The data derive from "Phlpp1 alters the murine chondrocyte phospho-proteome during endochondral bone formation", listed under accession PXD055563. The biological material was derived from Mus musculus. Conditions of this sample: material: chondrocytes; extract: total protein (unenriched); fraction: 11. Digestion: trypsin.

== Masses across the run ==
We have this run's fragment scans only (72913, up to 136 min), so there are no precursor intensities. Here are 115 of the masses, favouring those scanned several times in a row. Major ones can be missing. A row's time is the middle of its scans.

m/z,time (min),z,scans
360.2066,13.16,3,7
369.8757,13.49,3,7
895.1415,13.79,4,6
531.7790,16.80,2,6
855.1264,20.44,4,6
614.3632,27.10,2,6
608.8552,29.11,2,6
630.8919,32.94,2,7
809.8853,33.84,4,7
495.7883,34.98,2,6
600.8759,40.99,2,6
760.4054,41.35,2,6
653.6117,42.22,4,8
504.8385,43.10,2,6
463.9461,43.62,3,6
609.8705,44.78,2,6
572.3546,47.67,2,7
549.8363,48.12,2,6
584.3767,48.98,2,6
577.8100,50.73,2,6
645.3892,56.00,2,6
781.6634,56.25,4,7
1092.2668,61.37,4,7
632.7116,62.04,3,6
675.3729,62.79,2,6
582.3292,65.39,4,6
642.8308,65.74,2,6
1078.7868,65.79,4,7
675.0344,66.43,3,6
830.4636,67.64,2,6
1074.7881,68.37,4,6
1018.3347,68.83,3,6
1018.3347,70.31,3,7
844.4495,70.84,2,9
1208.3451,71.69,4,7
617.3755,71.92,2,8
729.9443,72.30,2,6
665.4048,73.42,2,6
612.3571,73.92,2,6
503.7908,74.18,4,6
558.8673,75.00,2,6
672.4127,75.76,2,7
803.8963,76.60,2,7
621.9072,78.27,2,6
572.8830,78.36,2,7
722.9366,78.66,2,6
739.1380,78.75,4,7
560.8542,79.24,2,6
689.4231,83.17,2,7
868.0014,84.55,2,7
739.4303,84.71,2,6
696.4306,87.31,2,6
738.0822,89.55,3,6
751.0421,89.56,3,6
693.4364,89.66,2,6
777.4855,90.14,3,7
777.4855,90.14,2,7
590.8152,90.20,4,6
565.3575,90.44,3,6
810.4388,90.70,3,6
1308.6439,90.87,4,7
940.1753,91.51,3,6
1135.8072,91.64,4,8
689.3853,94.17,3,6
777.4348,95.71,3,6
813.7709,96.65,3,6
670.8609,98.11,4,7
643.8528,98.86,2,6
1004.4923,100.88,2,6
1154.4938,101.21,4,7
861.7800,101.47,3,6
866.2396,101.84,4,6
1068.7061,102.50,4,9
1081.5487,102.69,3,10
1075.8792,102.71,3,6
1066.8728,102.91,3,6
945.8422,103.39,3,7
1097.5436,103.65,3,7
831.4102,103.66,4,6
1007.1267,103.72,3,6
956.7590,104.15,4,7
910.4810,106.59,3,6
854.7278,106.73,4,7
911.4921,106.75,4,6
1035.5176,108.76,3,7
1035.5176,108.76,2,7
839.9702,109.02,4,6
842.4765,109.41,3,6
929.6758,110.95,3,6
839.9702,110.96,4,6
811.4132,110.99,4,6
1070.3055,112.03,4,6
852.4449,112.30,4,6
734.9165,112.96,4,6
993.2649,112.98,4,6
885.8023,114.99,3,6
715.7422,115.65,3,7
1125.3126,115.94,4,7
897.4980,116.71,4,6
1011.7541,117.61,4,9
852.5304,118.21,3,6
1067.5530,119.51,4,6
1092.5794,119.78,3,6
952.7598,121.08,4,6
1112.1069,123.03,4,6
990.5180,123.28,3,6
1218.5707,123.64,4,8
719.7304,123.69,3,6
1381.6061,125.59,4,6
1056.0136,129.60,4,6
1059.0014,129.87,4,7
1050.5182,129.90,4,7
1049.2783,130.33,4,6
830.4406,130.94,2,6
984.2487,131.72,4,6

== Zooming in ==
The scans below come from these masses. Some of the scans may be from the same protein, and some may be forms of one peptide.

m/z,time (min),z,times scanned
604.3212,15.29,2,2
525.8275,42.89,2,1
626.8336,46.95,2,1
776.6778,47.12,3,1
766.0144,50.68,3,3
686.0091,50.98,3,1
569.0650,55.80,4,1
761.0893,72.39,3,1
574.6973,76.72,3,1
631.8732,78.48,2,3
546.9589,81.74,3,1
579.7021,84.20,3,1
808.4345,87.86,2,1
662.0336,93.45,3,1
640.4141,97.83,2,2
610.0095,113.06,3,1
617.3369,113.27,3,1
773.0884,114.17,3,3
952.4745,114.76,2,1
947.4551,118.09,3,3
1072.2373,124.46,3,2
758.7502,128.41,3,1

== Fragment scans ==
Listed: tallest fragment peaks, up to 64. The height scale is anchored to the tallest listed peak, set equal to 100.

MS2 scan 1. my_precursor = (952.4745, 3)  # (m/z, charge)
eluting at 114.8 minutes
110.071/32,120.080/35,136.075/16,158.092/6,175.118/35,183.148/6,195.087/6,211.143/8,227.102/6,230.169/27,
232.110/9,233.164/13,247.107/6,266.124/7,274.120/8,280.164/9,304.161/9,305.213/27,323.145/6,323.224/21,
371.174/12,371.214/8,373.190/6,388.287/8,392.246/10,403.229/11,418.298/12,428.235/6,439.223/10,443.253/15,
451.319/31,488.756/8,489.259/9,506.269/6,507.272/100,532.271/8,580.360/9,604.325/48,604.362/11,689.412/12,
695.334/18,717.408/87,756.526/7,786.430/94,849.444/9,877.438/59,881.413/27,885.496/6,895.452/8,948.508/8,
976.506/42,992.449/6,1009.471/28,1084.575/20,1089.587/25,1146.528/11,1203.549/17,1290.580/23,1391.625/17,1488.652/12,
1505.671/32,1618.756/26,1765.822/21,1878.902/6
Candidate: [TMTpro]-SDPLC[Carbamidomethyl]VLFLNTSGHQWYEVER with an M+1 precursor
Estimated confidence: 99%
Alternative assignments: none found
From: Copine-3 (Cpne3, Q8BT60)
Ion assignments:
y1	175.12
y2	304.16
y3	403.23
y4	532.27
y5	695.33
y6	881.41
y7	1009.47
y8	1146.53
y9	1203.55
y10	1290.58
y11	1391.63
y12	1505.67
y13	1618.76
y14	1765.82
y15	1878.90
b1	392.25
b2	507.27
b3	604.33
b4	717.41
b5	877.44
b6	976.51
b7	1089.59
y1-NH3	158.09
y7-NH3	992.45
y12-NH3	1488.65
b2-H2O	489.26
a4	689.41
a5	849.44
a6	948.51
PL-CO internal	183.15
GH internal	195.09
PL internal	211.14
HQ internal	266.12
LC[Carbamidomethyl] internal	274.12
GHQ internal	323.15
PLC[Carbamidomethyl] internal	371.17
LC[Carbamidomethyl]V internal	373.19
immonium H	110.07
immonium F	120.08
immonium Y	136.08
tag ion	305.21

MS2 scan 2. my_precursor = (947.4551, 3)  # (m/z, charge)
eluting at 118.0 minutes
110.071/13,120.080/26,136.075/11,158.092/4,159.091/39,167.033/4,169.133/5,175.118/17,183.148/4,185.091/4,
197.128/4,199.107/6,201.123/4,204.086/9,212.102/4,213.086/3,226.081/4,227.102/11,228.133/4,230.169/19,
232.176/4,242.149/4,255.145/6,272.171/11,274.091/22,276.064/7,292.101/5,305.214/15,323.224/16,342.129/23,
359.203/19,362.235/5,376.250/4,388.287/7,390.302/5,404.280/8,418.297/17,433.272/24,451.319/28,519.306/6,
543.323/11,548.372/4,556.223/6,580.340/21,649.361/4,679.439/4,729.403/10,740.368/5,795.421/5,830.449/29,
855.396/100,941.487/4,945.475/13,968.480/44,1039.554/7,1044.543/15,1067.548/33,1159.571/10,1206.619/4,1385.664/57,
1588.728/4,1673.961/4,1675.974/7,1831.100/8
Candidate: [TMTpro]-GAFC[Carbamidomethyl]DLVWSDPEDVDTWAISPR
Estimated confidence: 99%
Alternative assignments: none found
From: Serine/threonine-protein phosphatase 6 catalytic subunit (Ppp6c, Q9CQR6)
Ion assignments:
y1	175.12
y2	272.17
y3	359.20
y5	543.32
y6	729.40
y7	830.45
y8	945.48
y9	1044.54
y10	1159.57
y12	1385.66
b1	362.24
b2	433.27
b3	580.34
b4	740.37
b5	855.40
b6	968.48
b7	1067.55
y1-NH3	158.09
y2-NH3	255.15
y4-NH3++	228.13
a7	1039.55
SP internal	185.09
PE-CO internal	199.11
IS internal	201.12
DP internal	213.09
PE internal	227.10
C[Carbamidomethyl]D internal	276.06
DPE internal	342.13
PEDVD internal	556.22
immonium F	120.08
immonium W	159.09
tag ion	305.21

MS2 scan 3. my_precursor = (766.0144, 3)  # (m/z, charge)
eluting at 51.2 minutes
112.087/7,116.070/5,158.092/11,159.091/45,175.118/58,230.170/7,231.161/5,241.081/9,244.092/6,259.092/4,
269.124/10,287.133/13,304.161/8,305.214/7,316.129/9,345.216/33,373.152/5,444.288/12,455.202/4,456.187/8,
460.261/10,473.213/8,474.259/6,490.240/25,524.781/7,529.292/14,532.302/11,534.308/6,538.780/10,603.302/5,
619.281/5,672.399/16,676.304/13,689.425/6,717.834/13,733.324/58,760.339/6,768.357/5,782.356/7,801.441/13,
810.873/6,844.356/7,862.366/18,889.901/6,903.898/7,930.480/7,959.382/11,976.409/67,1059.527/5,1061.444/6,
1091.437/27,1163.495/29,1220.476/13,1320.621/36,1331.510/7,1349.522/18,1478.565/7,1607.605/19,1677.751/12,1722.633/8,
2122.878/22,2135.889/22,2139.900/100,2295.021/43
Candidate: [TMTpro]-RLDEEEEDNEGGEWER
Estimated confidence: 99%
Alternative assignments: none found
From: Eukaryotic translation initiation factor 3 subunit C (Eif3c, Q8R1B4)
Ion assignments:
y1	175.12
y2	304.16
y3	490.24
y4	619.28
y5	676.30
y6	733.32
y7	862.37
y8	976.41
y9	1091.44
y10	1220.48
y11	1349.52
y12	1478.57
y13	1607.61
y14	1722.63
b1++	231.16
b3	689.43
b3++	345.22
b5++	474.26
b6++	538.78
b7++	603.30
b8	1320.62
b9++	717.83
b10++	782.36
b11++	810.87
b12	1677.75
b13++	903.90
y1-NH3	158.09
y2-NH3	287.13
y3-NH3	473.21
y7-H2O	844.36
y8-NH3	959.38
y11-H2O	1331.51
b3-NH3	672.40
b4-NH3	801.44
b5-NH3	930.48
b6-NH3	1059.53
precursor-NH3+++	760.34
EE-H2O internal	241.08
NE internal	244.09
EE internal	259.09
EW internal	316.13
GEW internal	373.15
immonium R-NH3	112.09
immonium W	159.09
tag ion	305.21

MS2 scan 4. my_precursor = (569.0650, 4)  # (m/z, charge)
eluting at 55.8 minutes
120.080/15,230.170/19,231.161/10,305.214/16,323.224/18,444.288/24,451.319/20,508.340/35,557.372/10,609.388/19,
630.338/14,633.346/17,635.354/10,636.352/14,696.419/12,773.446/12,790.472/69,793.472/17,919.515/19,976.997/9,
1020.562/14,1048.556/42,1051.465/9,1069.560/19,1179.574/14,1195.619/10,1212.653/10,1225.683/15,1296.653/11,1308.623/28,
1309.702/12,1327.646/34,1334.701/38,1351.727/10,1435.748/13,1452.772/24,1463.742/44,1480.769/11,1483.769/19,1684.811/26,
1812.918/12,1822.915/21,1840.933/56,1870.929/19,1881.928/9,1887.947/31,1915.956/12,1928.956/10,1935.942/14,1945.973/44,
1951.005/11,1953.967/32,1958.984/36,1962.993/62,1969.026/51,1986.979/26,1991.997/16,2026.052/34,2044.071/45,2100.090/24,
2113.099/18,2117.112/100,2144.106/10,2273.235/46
Candidate: [TMTpro]-RLTDEEFREPSTGK[TMTpro]
Estimated confidence: 99%
Alternative assignments: none found
From: Transient receptor potential cation channel subfamily V member 4 (Trpv4, Q9EPK8)
Ion assignments:
y1	451.32
y2	508.34
y3	609.39
y4	696.42
y5	793.47
y8	1225.68
y10	1483.77
y13	1812.92
b1++	231.16
b4	790.47
b5	919.52
b6	1048.56
b7	1195.62
b8	1351.73
b9	1480.77
b13	1822.92
b2-NH3	557.37
b4-NH3	773.45
b8-NH3	1334.70
b9-NH3	1463.74
a6	1020.56
a9	1452.77
precursor	2273.24
immonium F	120.08
tag ion	305.21

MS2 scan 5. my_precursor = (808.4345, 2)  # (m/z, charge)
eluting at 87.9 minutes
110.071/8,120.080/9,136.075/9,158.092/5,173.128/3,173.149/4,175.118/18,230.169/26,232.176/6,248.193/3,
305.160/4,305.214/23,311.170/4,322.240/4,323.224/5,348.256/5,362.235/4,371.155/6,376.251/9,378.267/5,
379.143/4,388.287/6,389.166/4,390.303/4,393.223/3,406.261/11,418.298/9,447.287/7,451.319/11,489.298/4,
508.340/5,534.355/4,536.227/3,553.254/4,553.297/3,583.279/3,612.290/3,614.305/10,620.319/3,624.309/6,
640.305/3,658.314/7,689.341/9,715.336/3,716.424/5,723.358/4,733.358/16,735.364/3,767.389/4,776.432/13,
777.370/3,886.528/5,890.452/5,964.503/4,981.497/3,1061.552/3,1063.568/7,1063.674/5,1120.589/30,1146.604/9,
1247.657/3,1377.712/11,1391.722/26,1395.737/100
Candidate: [TMTpro]-TM[Oxidation]VQLGIC[Carbamidomethyl]AFR
Estimated confidence: 90%
Alternative assignments: none found
From: Eukaryotic translation initiation factor 3 subunit C (Eif3c, Q8R1B4)
Ion assignments:
y1	175.12
y3	393.22
y4	553.25
y6	723.36
y8	964.50
y9	1063.57
b1	406.26
b2	553.30
y1-NH3	158.09
y2-NH3	305.16
y4-NH3	536.23
y10-CH4SO	1146.60
b2-CH4SO	489.30
b4-CH4SO	716.42
b6-CH4SO	886.53
a1	378.27
precursor-CH4SO++	776.43
immonium F	120.08
tag ion	305.21

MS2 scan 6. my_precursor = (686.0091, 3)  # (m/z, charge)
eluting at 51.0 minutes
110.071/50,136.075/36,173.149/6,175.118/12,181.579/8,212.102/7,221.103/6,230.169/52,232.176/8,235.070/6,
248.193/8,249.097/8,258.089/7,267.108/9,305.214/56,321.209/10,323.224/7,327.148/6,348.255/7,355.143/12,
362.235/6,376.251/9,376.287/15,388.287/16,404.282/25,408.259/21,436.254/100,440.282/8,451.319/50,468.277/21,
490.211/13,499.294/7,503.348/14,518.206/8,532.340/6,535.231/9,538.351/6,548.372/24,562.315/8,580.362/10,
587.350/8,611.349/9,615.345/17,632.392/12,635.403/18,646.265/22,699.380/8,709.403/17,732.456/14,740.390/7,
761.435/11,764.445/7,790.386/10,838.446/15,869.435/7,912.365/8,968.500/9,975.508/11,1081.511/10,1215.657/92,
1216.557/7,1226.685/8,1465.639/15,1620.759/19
Candidate: [TMTpro]-MPPC[Carbamidomethyl]YQHEEEK[TMTpro]
Estimated confidence: 99%
Alternative assignments: none found
From: Dolichyl-phosphate beta-glucosyltransferase (Alg5, Q9DB25)
Ion assignments:
y1	451.32
y2	580.36
y3	709.40
y4	838.45
y5	975.51
y10	1620.76
b1	436.25
b4	790.39
b6	1081.51
a1	408.26
PPC[Carbamidomethyl] internal	355.14
PPC[Carbamidomethyl]Y internal	518.21
PPC[Carbamidomethyl]YQ internal	646.27
immonium H	110.07
immonium Y	136.08
tag ion	305.21

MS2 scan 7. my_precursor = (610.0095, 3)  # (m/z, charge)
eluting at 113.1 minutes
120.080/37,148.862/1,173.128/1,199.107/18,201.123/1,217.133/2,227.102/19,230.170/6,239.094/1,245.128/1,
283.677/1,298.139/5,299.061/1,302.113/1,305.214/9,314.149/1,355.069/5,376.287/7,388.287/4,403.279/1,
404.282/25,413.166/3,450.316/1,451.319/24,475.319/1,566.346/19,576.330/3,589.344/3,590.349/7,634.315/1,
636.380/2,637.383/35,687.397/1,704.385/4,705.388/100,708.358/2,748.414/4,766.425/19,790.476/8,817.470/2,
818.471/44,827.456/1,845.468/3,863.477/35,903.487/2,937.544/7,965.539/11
Candidate: [TMTpro]-VWDLFPEADK[TMTpro]
Estimated confidence: 99%
Alternative assignments: none found
From: Eukaryotic translation initiation factor 3 subunit C (Eif3c, Q8R1B4)
Ion assignments:
y1	451.32
y2	566.35
y2++	283.68
y3	637.38
y4	766.43
y5	863.48
b1	404.28
b3	705.39
b4	818.47
b5	965.54
y4-H2O	748.41
y5-H2O	845.47
a1	376.29
a4	790.48
a5	937.54
PE-CO internal	199.11
FP-CO internal	217.13
PE internal	227.10
FP internal	245.13
PEA internal	298.14
WD internal	302.11
PEAD internal	413.17
immonium F	120.08
tag ion	305.21

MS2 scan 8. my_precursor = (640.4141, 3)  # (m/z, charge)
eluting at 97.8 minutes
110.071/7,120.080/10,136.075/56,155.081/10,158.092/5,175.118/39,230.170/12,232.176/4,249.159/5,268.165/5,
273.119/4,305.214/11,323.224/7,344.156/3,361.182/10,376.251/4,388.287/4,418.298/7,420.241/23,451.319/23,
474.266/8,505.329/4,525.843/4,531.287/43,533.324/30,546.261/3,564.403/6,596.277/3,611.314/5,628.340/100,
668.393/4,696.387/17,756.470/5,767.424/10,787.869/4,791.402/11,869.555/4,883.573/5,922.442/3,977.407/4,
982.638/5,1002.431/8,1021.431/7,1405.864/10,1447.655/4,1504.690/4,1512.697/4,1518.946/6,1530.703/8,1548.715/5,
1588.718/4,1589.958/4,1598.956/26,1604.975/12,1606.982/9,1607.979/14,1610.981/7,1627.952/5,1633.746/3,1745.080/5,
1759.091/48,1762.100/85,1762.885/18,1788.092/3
Candidate: [TMTpro]-AK[TMTpro]ELLGQGLLLR
Estimated confidence: 90%
Alternative assignments: none found
From: Eukaryotic translation initiation factor 3 subunit C (Eif3c, Q8R1B4)
Ion assignments:
y1	175.12
y7	756.47
y8	869.56
y9	982.64
b1	376.25
b4++	525.84
b8	1405.86
b9	1518.95
y1-NH3	158.09
tag ion	305.21

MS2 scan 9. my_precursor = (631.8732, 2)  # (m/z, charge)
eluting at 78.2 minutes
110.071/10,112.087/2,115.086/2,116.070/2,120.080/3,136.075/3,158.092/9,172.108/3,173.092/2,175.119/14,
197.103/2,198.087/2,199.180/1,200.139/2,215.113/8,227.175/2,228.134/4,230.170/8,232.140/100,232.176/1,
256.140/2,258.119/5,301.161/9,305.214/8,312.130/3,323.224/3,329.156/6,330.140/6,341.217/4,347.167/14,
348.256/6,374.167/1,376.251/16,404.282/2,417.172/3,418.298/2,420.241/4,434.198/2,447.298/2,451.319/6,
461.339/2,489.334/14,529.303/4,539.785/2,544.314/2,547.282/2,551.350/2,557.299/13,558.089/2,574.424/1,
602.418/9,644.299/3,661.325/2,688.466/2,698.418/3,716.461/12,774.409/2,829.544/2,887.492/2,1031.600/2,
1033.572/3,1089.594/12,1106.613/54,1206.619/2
Candidate: [TMTpro]-ALLNLSN[Deamidated]GR
Estimated confidence: 99%
Alternative assignments: none found
From: Transient receptor potential cation channel subfamily V member 4 (Trpv4, Q9EPK8)
Ion assignments:
y1	175.12
y2	232.14
y3	347.17
y4	434.20
y5	547.28
y6	661.33
y7	774.41
y8	887.49
b1	376.25
b2	489.33
b3	602.42
b4	716.46
b5	829.54
b7	1031.60
y1-NH3	158.09
y2-NH3	215.11
y3-H2O	329.16
y3-NH3	330.14
y4-NH3	417.17
y6-NH3	644.30
a1	348.26
a2	461.34
a3	574.42
a4	688.47
LL-CO internal	199.18
LN-CO internal	200.14
LL internal	227.18
LN internal	228.13
LLN internal	341.22
immonium R-NH3	112.09
tag ion	305.21

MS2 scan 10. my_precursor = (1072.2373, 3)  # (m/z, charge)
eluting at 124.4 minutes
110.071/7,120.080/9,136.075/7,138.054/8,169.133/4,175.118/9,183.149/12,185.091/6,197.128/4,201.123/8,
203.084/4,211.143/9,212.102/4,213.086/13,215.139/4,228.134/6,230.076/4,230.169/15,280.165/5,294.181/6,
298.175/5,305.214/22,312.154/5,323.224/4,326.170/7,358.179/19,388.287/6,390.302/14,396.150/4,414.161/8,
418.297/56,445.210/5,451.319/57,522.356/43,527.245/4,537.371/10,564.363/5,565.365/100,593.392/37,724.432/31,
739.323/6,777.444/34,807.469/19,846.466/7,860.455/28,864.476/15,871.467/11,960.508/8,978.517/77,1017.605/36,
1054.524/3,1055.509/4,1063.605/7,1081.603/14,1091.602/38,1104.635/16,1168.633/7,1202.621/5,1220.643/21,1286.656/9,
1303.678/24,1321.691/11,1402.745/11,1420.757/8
Candidate: [TMTpro]-LFPDSNLETVLNNDGLSPLM[Oxidation]MAAK[TMTpro]
Estimated confidence: 98%
Alternative assignments: none found
From: Transient receptor potential cation channel subfamily V member 4 (Trpv4, Q9EPK8)
Ion assignments:
y1	451.32
y2	522.36
y3	593.39
y4	724.43
y5	871.47
y7	1081.60
y8	1168.63
b1	418.30
b2	565.37
b4	777.44
b5	864.48
b6	978.52
b7	1091.60
b8	1220.64
b9	1321.69
b10	1420.76
y5-CH4SO	807.47
y7-CH4SO	1017.61
y8-CH4SO	1104.64
b5-H2O	846.47
b6-H2O	960.51
b9-H2O	1303.68
b10-H2O	1402.75
a1	390.30
a2	537.37
a7	1063.61
PL-CO internal	183.15
SP internal	185.09
TV internal	201.12
MA internal	203.08
PL internal	211.14
PD internal	213.09
NL internal	228.13
ND internal	230.08
LSP-H2O internal	280.17
LSP internal	298.18
PLM[Oxidation] internal	358.18
PDSN internal	414.16
SPLM[Oxidation] internal	445.21
PDSNL internal	527.25
immonium F	120.08
tag ion	305.21

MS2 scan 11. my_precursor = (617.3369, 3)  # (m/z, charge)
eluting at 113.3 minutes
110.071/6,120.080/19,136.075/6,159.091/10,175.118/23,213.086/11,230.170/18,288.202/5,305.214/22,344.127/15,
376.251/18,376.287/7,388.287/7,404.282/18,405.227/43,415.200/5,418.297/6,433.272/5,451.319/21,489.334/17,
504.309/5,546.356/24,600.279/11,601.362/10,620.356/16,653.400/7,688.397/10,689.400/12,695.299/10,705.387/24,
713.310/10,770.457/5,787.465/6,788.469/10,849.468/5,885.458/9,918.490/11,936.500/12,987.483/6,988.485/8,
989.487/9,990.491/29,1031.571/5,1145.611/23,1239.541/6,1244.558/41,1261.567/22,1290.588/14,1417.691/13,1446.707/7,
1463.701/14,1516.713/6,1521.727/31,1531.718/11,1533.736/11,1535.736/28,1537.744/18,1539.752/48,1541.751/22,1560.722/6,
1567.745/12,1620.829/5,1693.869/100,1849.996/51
Candidate: unidentified

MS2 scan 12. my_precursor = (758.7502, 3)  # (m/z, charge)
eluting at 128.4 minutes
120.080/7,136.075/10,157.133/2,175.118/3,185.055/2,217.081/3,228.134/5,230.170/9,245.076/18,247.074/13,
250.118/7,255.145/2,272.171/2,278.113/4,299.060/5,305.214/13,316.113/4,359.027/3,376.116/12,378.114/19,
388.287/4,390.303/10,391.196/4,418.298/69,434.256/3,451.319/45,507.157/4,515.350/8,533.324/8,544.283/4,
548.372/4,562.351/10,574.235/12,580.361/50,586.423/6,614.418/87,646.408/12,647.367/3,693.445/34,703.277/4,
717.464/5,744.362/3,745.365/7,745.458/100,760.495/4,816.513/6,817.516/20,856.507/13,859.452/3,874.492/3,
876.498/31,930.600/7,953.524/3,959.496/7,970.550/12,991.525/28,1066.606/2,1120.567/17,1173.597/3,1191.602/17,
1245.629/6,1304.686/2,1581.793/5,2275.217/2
Candidate: [TMTpro]-LPVMMDEALNYLEK[TMTpro]
Estimated confidence: 99%
Alternative assignments: none found
From: Dolichyl-phosphate beta-glucosyltransferase (Alg5, Q9DB25)
Ion assignments:
y1	451.32
y2	580.36
y3	693.45
y4	856.51
y5	970.55
b1	418.30
b2	515.35
b3	614.42
b4	745.46
b5	876.50
b6	991.53
b7	1120.57
b8	1191.60
b9	1304.69
b11	1581.79
y2-H2O	562.35
y5-NH3	953.52
y6-NH3	1066.61
b8-H2O	1173.60
a1	390.30
a3	586.42
a4	717.46
DE-CO internal	217.08
LN internal	228.13
DE internal	245.08
MD internal	247.07
NY-CO internal	250.12
NY internal	278.11
DEA internal	316.11
MDE internal	376.12
MMD internal	378.11
LNY internal	391.20
MMDE internal	507.16
PVMMD internal	574.24
PVMMDE internal	703.28
immonium Y	136.08
tag ion	305.21

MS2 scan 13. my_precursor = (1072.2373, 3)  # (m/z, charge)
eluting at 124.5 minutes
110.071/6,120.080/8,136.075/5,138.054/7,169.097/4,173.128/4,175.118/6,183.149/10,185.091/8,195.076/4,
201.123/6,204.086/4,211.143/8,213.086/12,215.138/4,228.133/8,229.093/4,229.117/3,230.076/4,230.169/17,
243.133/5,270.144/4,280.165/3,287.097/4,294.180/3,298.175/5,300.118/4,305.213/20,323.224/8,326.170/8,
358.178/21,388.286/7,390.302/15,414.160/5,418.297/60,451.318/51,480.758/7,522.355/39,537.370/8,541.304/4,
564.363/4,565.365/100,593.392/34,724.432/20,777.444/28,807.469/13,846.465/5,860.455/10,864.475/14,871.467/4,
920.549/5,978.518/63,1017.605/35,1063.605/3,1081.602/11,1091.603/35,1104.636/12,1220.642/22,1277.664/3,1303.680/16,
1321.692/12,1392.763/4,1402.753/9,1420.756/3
The same precursor as scan 10 and at about the same time. The peaks in common include that scan's b9, b10, y1, y2, y3, y4, y5 and y7.
Candidate: [TMTpro]-LFPDSNLETVLNNDGLSPLM[Oxidation]MAAK[TMTpro]
Estimated confidence: 98%
Alternative assignments: none found
From: Transient receptor potential cation channel subfamily V member 4 (Trpv4, Q9EPK8)
Ion assignments:
y1	451.32
y2	522.36
y3	593.39
y4	724.43
y5	871.47
y7	1081.60
y7++	541.30
b1	418.30
b2	565.37
b4	777.44
b5	864.48
b6	978.52
b7	1091.60
b8	1220.64
b9	1321.69
b10	1420.76
y5-CH4SO	807.47
y6-CH4SO	920.55
y7-CH4SO	1017.61
y8-CH4SO	1104.64
b5-H2O	846.47
b9-H2O	1303.68
b10-H2O	1402.75
a1	390.30
a2	537.37
a7	1063.61
a10	1392.76
TV-CO internal	173.13
PL-CO internal	183.15
SP internal	185.09
TV internal	201.12
PL internal	211.14
PD internal	213.09
LE-CO internal	215.14
NL internal	228.13
NN internal	229.09
ND internal	230.08
LE internal	243.13
LSP-H2O internal	280.17
NDG internal	287.10
LSP internal	298.18
PDS internal	300.12
PLM[Oxidation] internal	358.18
PDSN internal	414.16
immonium F	120.08
tag ion	305.21

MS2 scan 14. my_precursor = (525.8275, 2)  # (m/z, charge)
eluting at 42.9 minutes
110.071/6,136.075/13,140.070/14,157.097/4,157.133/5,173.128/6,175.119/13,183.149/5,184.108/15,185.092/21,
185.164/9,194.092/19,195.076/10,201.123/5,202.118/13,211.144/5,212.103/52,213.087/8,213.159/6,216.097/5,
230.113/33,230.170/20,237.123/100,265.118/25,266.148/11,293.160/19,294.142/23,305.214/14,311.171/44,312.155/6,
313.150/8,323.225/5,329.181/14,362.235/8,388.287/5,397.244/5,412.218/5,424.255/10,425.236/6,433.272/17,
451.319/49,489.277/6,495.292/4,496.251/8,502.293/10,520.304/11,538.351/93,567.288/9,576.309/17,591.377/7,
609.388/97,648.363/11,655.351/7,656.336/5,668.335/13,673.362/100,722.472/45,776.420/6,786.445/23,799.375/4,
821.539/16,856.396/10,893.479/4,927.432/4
Candidate: QTVLASK[TMTpro]
Estimated confidence: 99%
Alternative assignments: none found
From: Eukaryotic translation initiation factor 3 subunit C (Eif3c, Q8R1B4)
Ion assignments:
y1	451.32
y2	538.35
y3	609.39
y4	722.47
y5	821.54
b2	230.11
b3	329.18
y3-H2O	591.38
b2-H2O	212.10
b2-NH3	213.09
b3-H2O	311.17
b3-NH3	312.16
b4-H2O	424.26
b4-NH3	425.24
b5-H2O	495.29
a2	202.12
TV-CO internal	173.13
VL-CO internal	185.16
TV internal	201.12
VL internal	213.16
tag ion	305.21

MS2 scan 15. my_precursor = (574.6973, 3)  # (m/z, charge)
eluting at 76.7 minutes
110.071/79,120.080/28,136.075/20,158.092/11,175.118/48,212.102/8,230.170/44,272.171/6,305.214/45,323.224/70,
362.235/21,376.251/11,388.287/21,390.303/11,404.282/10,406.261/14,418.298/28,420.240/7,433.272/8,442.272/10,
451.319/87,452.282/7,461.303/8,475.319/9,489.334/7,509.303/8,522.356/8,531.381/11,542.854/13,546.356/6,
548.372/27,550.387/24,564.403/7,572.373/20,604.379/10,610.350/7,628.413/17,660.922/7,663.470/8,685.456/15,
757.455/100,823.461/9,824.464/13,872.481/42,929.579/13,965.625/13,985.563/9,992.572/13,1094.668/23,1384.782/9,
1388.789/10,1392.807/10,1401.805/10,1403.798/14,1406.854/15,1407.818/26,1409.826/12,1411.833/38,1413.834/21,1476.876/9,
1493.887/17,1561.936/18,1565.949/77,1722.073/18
Candidate: [TMTpro]-K[TMTpro]LN[Deamidated]EILQVR
Estimated confidence: 99%
Alternative assignments: none found
From: Eukaryotic translation initiation factor 3 subunit C (Eif3c, Q8R1B4)
Ion assignments:
y1	175.12
y5	628.41
y6	757.46
y7	872.48
y8	985.56
b3	965.63
b4	1094.67
b5++	604.38
b6++	660.92
y1-NH3	158.09
precursor	1722.07
tag ion	305.21

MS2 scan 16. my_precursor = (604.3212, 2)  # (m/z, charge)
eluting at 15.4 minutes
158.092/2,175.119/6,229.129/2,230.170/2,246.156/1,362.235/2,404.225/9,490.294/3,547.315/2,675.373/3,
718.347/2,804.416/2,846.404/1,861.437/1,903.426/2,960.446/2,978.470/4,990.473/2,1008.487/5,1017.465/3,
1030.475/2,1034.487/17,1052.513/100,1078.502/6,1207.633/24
Candidate: [TMTpro]-GQGQEGTAR
Estimated confidence: 99%
Alternative assignments: none found
From: Sorbin and SH3 domain containing 1 (Sorbs1, A0A5F8MPJ2)
Ion assignments:
y1	175.12
y2	246.16
y4	404.23
y7	718.35
y8	846.40
b1	362.24
b2	490.29
b3	547.32
b4	675.37
b5	804.42
b6	861.44
y1-NH3	158.09
y2-NH3	229.13
precursor	1207.63

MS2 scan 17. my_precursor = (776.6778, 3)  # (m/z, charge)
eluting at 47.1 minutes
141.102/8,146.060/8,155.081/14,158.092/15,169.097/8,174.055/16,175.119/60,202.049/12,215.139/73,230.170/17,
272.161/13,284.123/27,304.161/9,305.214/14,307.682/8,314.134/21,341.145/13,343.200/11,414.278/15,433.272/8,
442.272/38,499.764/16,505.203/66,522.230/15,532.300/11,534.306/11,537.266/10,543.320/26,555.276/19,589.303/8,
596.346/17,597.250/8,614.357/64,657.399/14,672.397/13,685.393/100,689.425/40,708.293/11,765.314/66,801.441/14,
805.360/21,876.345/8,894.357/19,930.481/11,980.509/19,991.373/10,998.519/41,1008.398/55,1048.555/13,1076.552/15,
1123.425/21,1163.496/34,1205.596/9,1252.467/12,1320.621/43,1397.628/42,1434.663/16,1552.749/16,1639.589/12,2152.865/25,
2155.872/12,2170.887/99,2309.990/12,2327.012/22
Relative to scan 3, this peptide measures about 31.99 Da heavier. Shared peaks include scan 3's b3, b8, y1 and y2. Moved by the same mass: scan 3's y3 to 522.23, y5 to 708.29, y6 to 765.31, y7 to 894.36, y8 to 1008.40.
Candidate: [TMTpro]-RLDEEEEDNEGGEW[Dioxidation]ER
Estimated confidence: 90%
Alternative assignments: none found
From: Eukaryotic translation initiation factor 3 subunit C (Eif3c, Q8R1B4)
Ion assignments:
y1	175.12
y2	304.16
y3	522.23
y5	708.29
y6	765.31
y7	894.36
y8	1008.40
y9	1123.43
y10	1252.47
y13	1639.59
b3	689.43
b6	1076.55
b7	1205.60
b8	1320.62
b9	1434.66
y1-NH3	158.09
y3-NH3	505.20
y7-H2O	876.35
y8-NH3	991.37
b3-NH3	672.40
b4-NH3	801.44
b5-NH3	930.48
a6	1048.56
tag ion	305.21

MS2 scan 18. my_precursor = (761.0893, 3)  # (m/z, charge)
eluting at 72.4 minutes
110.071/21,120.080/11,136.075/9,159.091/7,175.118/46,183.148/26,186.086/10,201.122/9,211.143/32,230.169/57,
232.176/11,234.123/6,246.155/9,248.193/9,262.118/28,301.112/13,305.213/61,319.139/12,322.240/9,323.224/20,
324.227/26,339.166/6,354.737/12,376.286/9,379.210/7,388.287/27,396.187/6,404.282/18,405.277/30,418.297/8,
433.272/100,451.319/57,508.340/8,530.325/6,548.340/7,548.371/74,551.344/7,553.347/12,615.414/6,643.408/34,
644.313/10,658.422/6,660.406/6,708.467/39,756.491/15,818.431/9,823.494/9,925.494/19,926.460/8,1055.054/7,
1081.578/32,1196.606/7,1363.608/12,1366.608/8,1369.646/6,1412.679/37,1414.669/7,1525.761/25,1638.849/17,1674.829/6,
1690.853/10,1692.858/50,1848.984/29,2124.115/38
Candidate: [TMTpro]-QPLLLSEDEEDTK[TMTpro]R
Estimated confidence: 99%
Alternative assignments: none found
From: Eukaryotic translation initiation factor 3 subunit C (Eif3c, Q8R1B4)
Ion assignments:
y1	175.12
y3	708.47
y3++	354.74
y4	823.49
y6	1081.58
y7	1196.61
y9	1412.68
y10	1525.76
y11	1638.85
y13	1848.98
b1	433.27
b2	530.33
b3	643.41
b4	756.49
b12	1674.83
a1	405.28
a3	615.41
PLL internal	324.23
tag ion	305.21

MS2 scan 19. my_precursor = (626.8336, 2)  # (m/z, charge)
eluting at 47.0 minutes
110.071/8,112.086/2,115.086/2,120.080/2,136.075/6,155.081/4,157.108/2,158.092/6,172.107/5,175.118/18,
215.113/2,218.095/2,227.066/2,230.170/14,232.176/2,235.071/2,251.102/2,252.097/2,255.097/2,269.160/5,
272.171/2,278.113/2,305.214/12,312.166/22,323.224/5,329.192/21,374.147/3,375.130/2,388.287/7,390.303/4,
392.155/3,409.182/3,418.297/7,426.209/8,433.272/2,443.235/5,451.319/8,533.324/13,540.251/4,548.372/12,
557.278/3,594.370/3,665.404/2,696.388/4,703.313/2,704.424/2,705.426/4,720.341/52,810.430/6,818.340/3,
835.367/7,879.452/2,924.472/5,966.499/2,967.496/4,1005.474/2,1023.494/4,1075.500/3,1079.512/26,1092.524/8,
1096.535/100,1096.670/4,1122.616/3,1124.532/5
Candidate: [TMTpro]-IDYNNPGR
Estimated confidence: 99%
Alternative assignments: none found
From: CXADR-like membrane protein (Clmp, Q8R373)
Ion assignments:
y1	175.12
y3	329.19
y4	443.24
y5	557.28
y6	720.34
y7	835.37
b1	418.30
b2	533.32
b3	696.39
b4	810.43
b5	924.47
y1-H2O	157.11
y1-NH3	158.09
y2-NH3	215.11
y3-NH3	312.17
y4-NH3	426.21
y5-NH3	540.25
y6-NH3	703.31
y7-NH3	818.34
y7-H2O++	409.18
a1	390.30
PG internal	155.08
YN internal	278.11
YNN internal	392.16
immonium R-NH3	112.09
immonium Y	136.08
tag ion	305.21

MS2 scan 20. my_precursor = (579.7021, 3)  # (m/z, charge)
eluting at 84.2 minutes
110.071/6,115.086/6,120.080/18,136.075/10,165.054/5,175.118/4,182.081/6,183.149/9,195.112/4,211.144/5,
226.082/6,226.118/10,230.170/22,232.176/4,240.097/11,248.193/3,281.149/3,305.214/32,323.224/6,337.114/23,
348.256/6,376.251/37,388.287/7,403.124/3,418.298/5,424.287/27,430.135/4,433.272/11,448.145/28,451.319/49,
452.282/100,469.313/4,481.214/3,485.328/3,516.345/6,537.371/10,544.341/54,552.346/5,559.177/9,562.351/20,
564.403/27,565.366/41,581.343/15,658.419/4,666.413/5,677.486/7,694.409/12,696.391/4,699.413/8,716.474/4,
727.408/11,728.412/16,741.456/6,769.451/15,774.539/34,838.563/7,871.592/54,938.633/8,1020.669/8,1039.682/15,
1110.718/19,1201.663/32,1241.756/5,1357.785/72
Candidate: [TMTpro]-APAPQPPPILK[TMTpro]
Estimated confidence: 99%
Alternative assignments: none found
From: Transient receptor potential cation channel subfamily V member 4 (Trpv4, Q9EPK8)
Ion assignments:
y1	451.32
y2	564.40
y3	677.49
y4	774.54
y5	871.59
b1	376.25
b3	544.34
b5	769.45
a1	348.26
a3	516.35
a5	741.46
tag ion	305.21

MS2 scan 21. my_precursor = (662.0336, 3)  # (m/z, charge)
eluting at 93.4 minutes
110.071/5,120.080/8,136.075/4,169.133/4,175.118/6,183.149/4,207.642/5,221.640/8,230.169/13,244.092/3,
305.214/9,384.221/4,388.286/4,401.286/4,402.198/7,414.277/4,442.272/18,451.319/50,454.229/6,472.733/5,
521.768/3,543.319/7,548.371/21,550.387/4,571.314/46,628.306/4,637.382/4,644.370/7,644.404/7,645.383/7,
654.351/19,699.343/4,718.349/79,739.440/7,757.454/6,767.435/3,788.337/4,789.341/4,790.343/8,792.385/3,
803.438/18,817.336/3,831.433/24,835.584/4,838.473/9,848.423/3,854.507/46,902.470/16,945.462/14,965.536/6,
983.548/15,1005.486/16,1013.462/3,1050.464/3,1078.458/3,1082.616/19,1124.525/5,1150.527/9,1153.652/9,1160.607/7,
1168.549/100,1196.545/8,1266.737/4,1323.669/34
Candidate: [TMTpro]-HEM[Oxidation]LAVEPINELLR
Estimated confidence: 99%
Alternative assignments: none found
From: Transient receptor potential cation channel subfamily V member 4 (Trpv4, Q9EPK8)
Ion assignments:
y1	175.12
y3	401.29
y5	644.37
y6	757.45
y7	854.51
y8	983.55
y9	1082.62
y10	1153.65
y11	1266.74
b1	442.27
b1++	221.64
b2	571.31
b3	718.35
b4	831.43
b5	902.47
y6-H2O	739.44
y8-H2O	965.54
b3-CH4SO	654.35
b4-CH4SO	767.44
b5-CH4SO	838.47
a1	414.28
a2	543.32
a4	803.44
NE internal	244.09
EPIN internal	454.23
immonium H	110.07
tag ion	305.21

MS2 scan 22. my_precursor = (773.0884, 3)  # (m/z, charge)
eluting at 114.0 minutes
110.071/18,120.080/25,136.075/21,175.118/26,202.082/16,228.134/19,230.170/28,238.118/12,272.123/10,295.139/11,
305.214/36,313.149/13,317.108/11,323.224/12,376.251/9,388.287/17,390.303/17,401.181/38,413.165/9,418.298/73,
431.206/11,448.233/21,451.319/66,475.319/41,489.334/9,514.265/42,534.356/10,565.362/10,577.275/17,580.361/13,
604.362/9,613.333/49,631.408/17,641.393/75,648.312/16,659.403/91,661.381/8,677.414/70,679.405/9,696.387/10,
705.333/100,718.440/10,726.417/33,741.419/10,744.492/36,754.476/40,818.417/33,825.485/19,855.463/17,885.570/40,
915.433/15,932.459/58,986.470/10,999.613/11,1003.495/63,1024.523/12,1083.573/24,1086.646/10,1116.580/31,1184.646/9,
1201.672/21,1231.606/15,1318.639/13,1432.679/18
Candidate: [TMTpro]-IGPSILNSDLANLGAEC[Carbamidomethyl]LR
Estimated confidence: 99%
Alternative assignments: none found
From: Ribulose-phosphate 3-epimerase (Rpe, Q8VEE0)
Ion assignments:
y1	175.12
y3	448.23
y4	577.28
y5	648.31
y6	705.33
y7	818.42
y8	932.46
y9	1003.50
y10	1116.58
y11	1231.61
y12	1318.64
y13	1432.68
b1	418.30
b2	475.32
b4	659.40
b6	885.57
b7	999.61
b8	1086.65
b9	1201.67
y3-NH3	431.21
y8-NH3	915.43
y9-NH3	986.47
b4-H2O	641.39
b5-H2O	754.48
b9-NH3	1184.65
a1	390.30
a4	631.41
NS internal	202.08
LN internal	228.13
NSD internal	317.11
tag ion	305.21

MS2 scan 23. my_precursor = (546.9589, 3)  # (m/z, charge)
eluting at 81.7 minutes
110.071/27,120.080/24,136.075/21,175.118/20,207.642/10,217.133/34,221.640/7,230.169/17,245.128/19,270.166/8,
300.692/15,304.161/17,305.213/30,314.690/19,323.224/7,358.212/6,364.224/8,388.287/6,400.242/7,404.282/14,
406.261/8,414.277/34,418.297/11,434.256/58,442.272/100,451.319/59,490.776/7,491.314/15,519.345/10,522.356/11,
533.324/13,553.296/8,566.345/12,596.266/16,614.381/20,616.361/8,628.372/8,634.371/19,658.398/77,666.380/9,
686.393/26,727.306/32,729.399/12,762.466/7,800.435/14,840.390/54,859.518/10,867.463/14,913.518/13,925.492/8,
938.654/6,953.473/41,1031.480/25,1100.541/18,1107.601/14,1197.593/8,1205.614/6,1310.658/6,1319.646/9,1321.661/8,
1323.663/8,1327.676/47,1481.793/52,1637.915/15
Candidate: [TMTpro]-HPFILMYEER
Estimated confidence: 99%
Alternative assignments: none found
From: Dual specificity mitogen-activated protein kinase kinase 4 (Map2k4, P47809)
Ion assignments:
y1	175.12
y2	304.16
y4	596.27
y5	727.31
y6	840.39
y7	953.47
y8	1100.54
y9	1197.59
b1	442.27
b1++	221.64
b2++	270.17
b3	686.39
b4++	400.24
a1	414.28
a3	658.40
PF-CO internal	217.13
PF internal	245.13
PFI internal	358.21
immonium H	110.07
immonium F	120.08
immonium Y	136.08
tag ion	305.21

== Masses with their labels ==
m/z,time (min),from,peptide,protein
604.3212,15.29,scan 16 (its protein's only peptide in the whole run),[TMTpro]-GQGQEGTAR,Sorbs1 (rests on one peptide)
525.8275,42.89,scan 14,QTVLASK[TMTpro],Eif3c
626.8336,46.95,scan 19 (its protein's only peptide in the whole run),[TMTpro]-IDYNNPGR,Clmp (rests on one peptide)
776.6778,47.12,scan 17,[TMTpro]-RLDEEEEDNEGGEW[Dioxidation]ER,Eif3c
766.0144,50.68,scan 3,[TMTpro]-RLDEEEEDNEGGEWER,Eif3c
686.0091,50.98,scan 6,[TMTpro]-MPPC[Carbamidomethyl]YQHEEEK[TMTpro],Alg5
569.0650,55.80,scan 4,[TMTpro]-RLTDEEFREPSTGK[TMTpro],Trpv4
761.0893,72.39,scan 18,[TMTpro]-QPLLLSEDEEDTK[TMTpro]R,Eif3c
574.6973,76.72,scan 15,[TMTpro]-K[TMTpro]LN[Deamidated]EILQVR,Eif3c
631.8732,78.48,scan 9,[TMTpro]-ALLNLSN[Deamidated]GR,Trpv4
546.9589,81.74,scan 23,[TMTpro]-HPFILMYEER,Map2k4
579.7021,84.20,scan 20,[TMTpro]-APAPQPPPILK[TMTpro],Trpv4
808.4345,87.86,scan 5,[TMTpro]-TM[Oxidation]VQLGIC[Carbamidomethyl]AFR,Eif3c
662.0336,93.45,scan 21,[TMTpro]-HEM[Oxidation]LAVEPINELLR,Trpv4
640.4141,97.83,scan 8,[TMTpro]-AK[TMTpro]ELLGQGLLLR,Eif3c
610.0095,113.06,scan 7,[TMTpro]-VWDLFPEADK[TMTpro],Eif3c
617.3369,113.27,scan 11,not assigned,-
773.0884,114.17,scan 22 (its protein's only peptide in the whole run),[TMTpro]-IGPSILNSDLANLGAEC[Carbamidomethyl]LR,Rpe (rests on one peptide)
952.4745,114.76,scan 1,[TMTpro]-SDPLC[Carbamidomethyl]VLFLNTSGHQWYEVER with an M+1 precursor,Cpne3
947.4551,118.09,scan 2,[TMTpro]-GAFC[Carbamidomethyl]DLVWSDPEDVDTWAISPR,Ppp6c
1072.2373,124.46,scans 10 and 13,[TMTpro]-LFPDSNLETVLNNDGLSPLM[Oxidation]MAAK[TMTpro],Trpv4
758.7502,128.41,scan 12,[TMTpro]-LPVMMDEALNYLEK[TMTpro],Alg5

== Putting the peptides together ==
- Scans 3, 5, 7, 8, 14, 15, 17 and 18: 7 peptides of Eukaryotic translation initiation factor 3 subunit C (Eif3c, Q8R1B4). These scans cover residues 34-47, 247-253, 286-301, 330-338, 610-620, 640-651 and 763-772 of its 911 residues.
- Scans 4, 9, 10, 13, 20 and 21: 5 peptides of Transient receptor potential cation channel subfamily V member 4 (Trpv4, Q9EPK8). These scans cover residues 137-147, 179-192, 198-206, 356-379 and 447-460 of its 871 residues.
- Scans 6 and 12: 2 peptides of Dolichyl-phosphate beta-glucosyltransferase (Alg5, Q9DB25). These scans cover residues 34-44 and 80-93 of its 324 residues.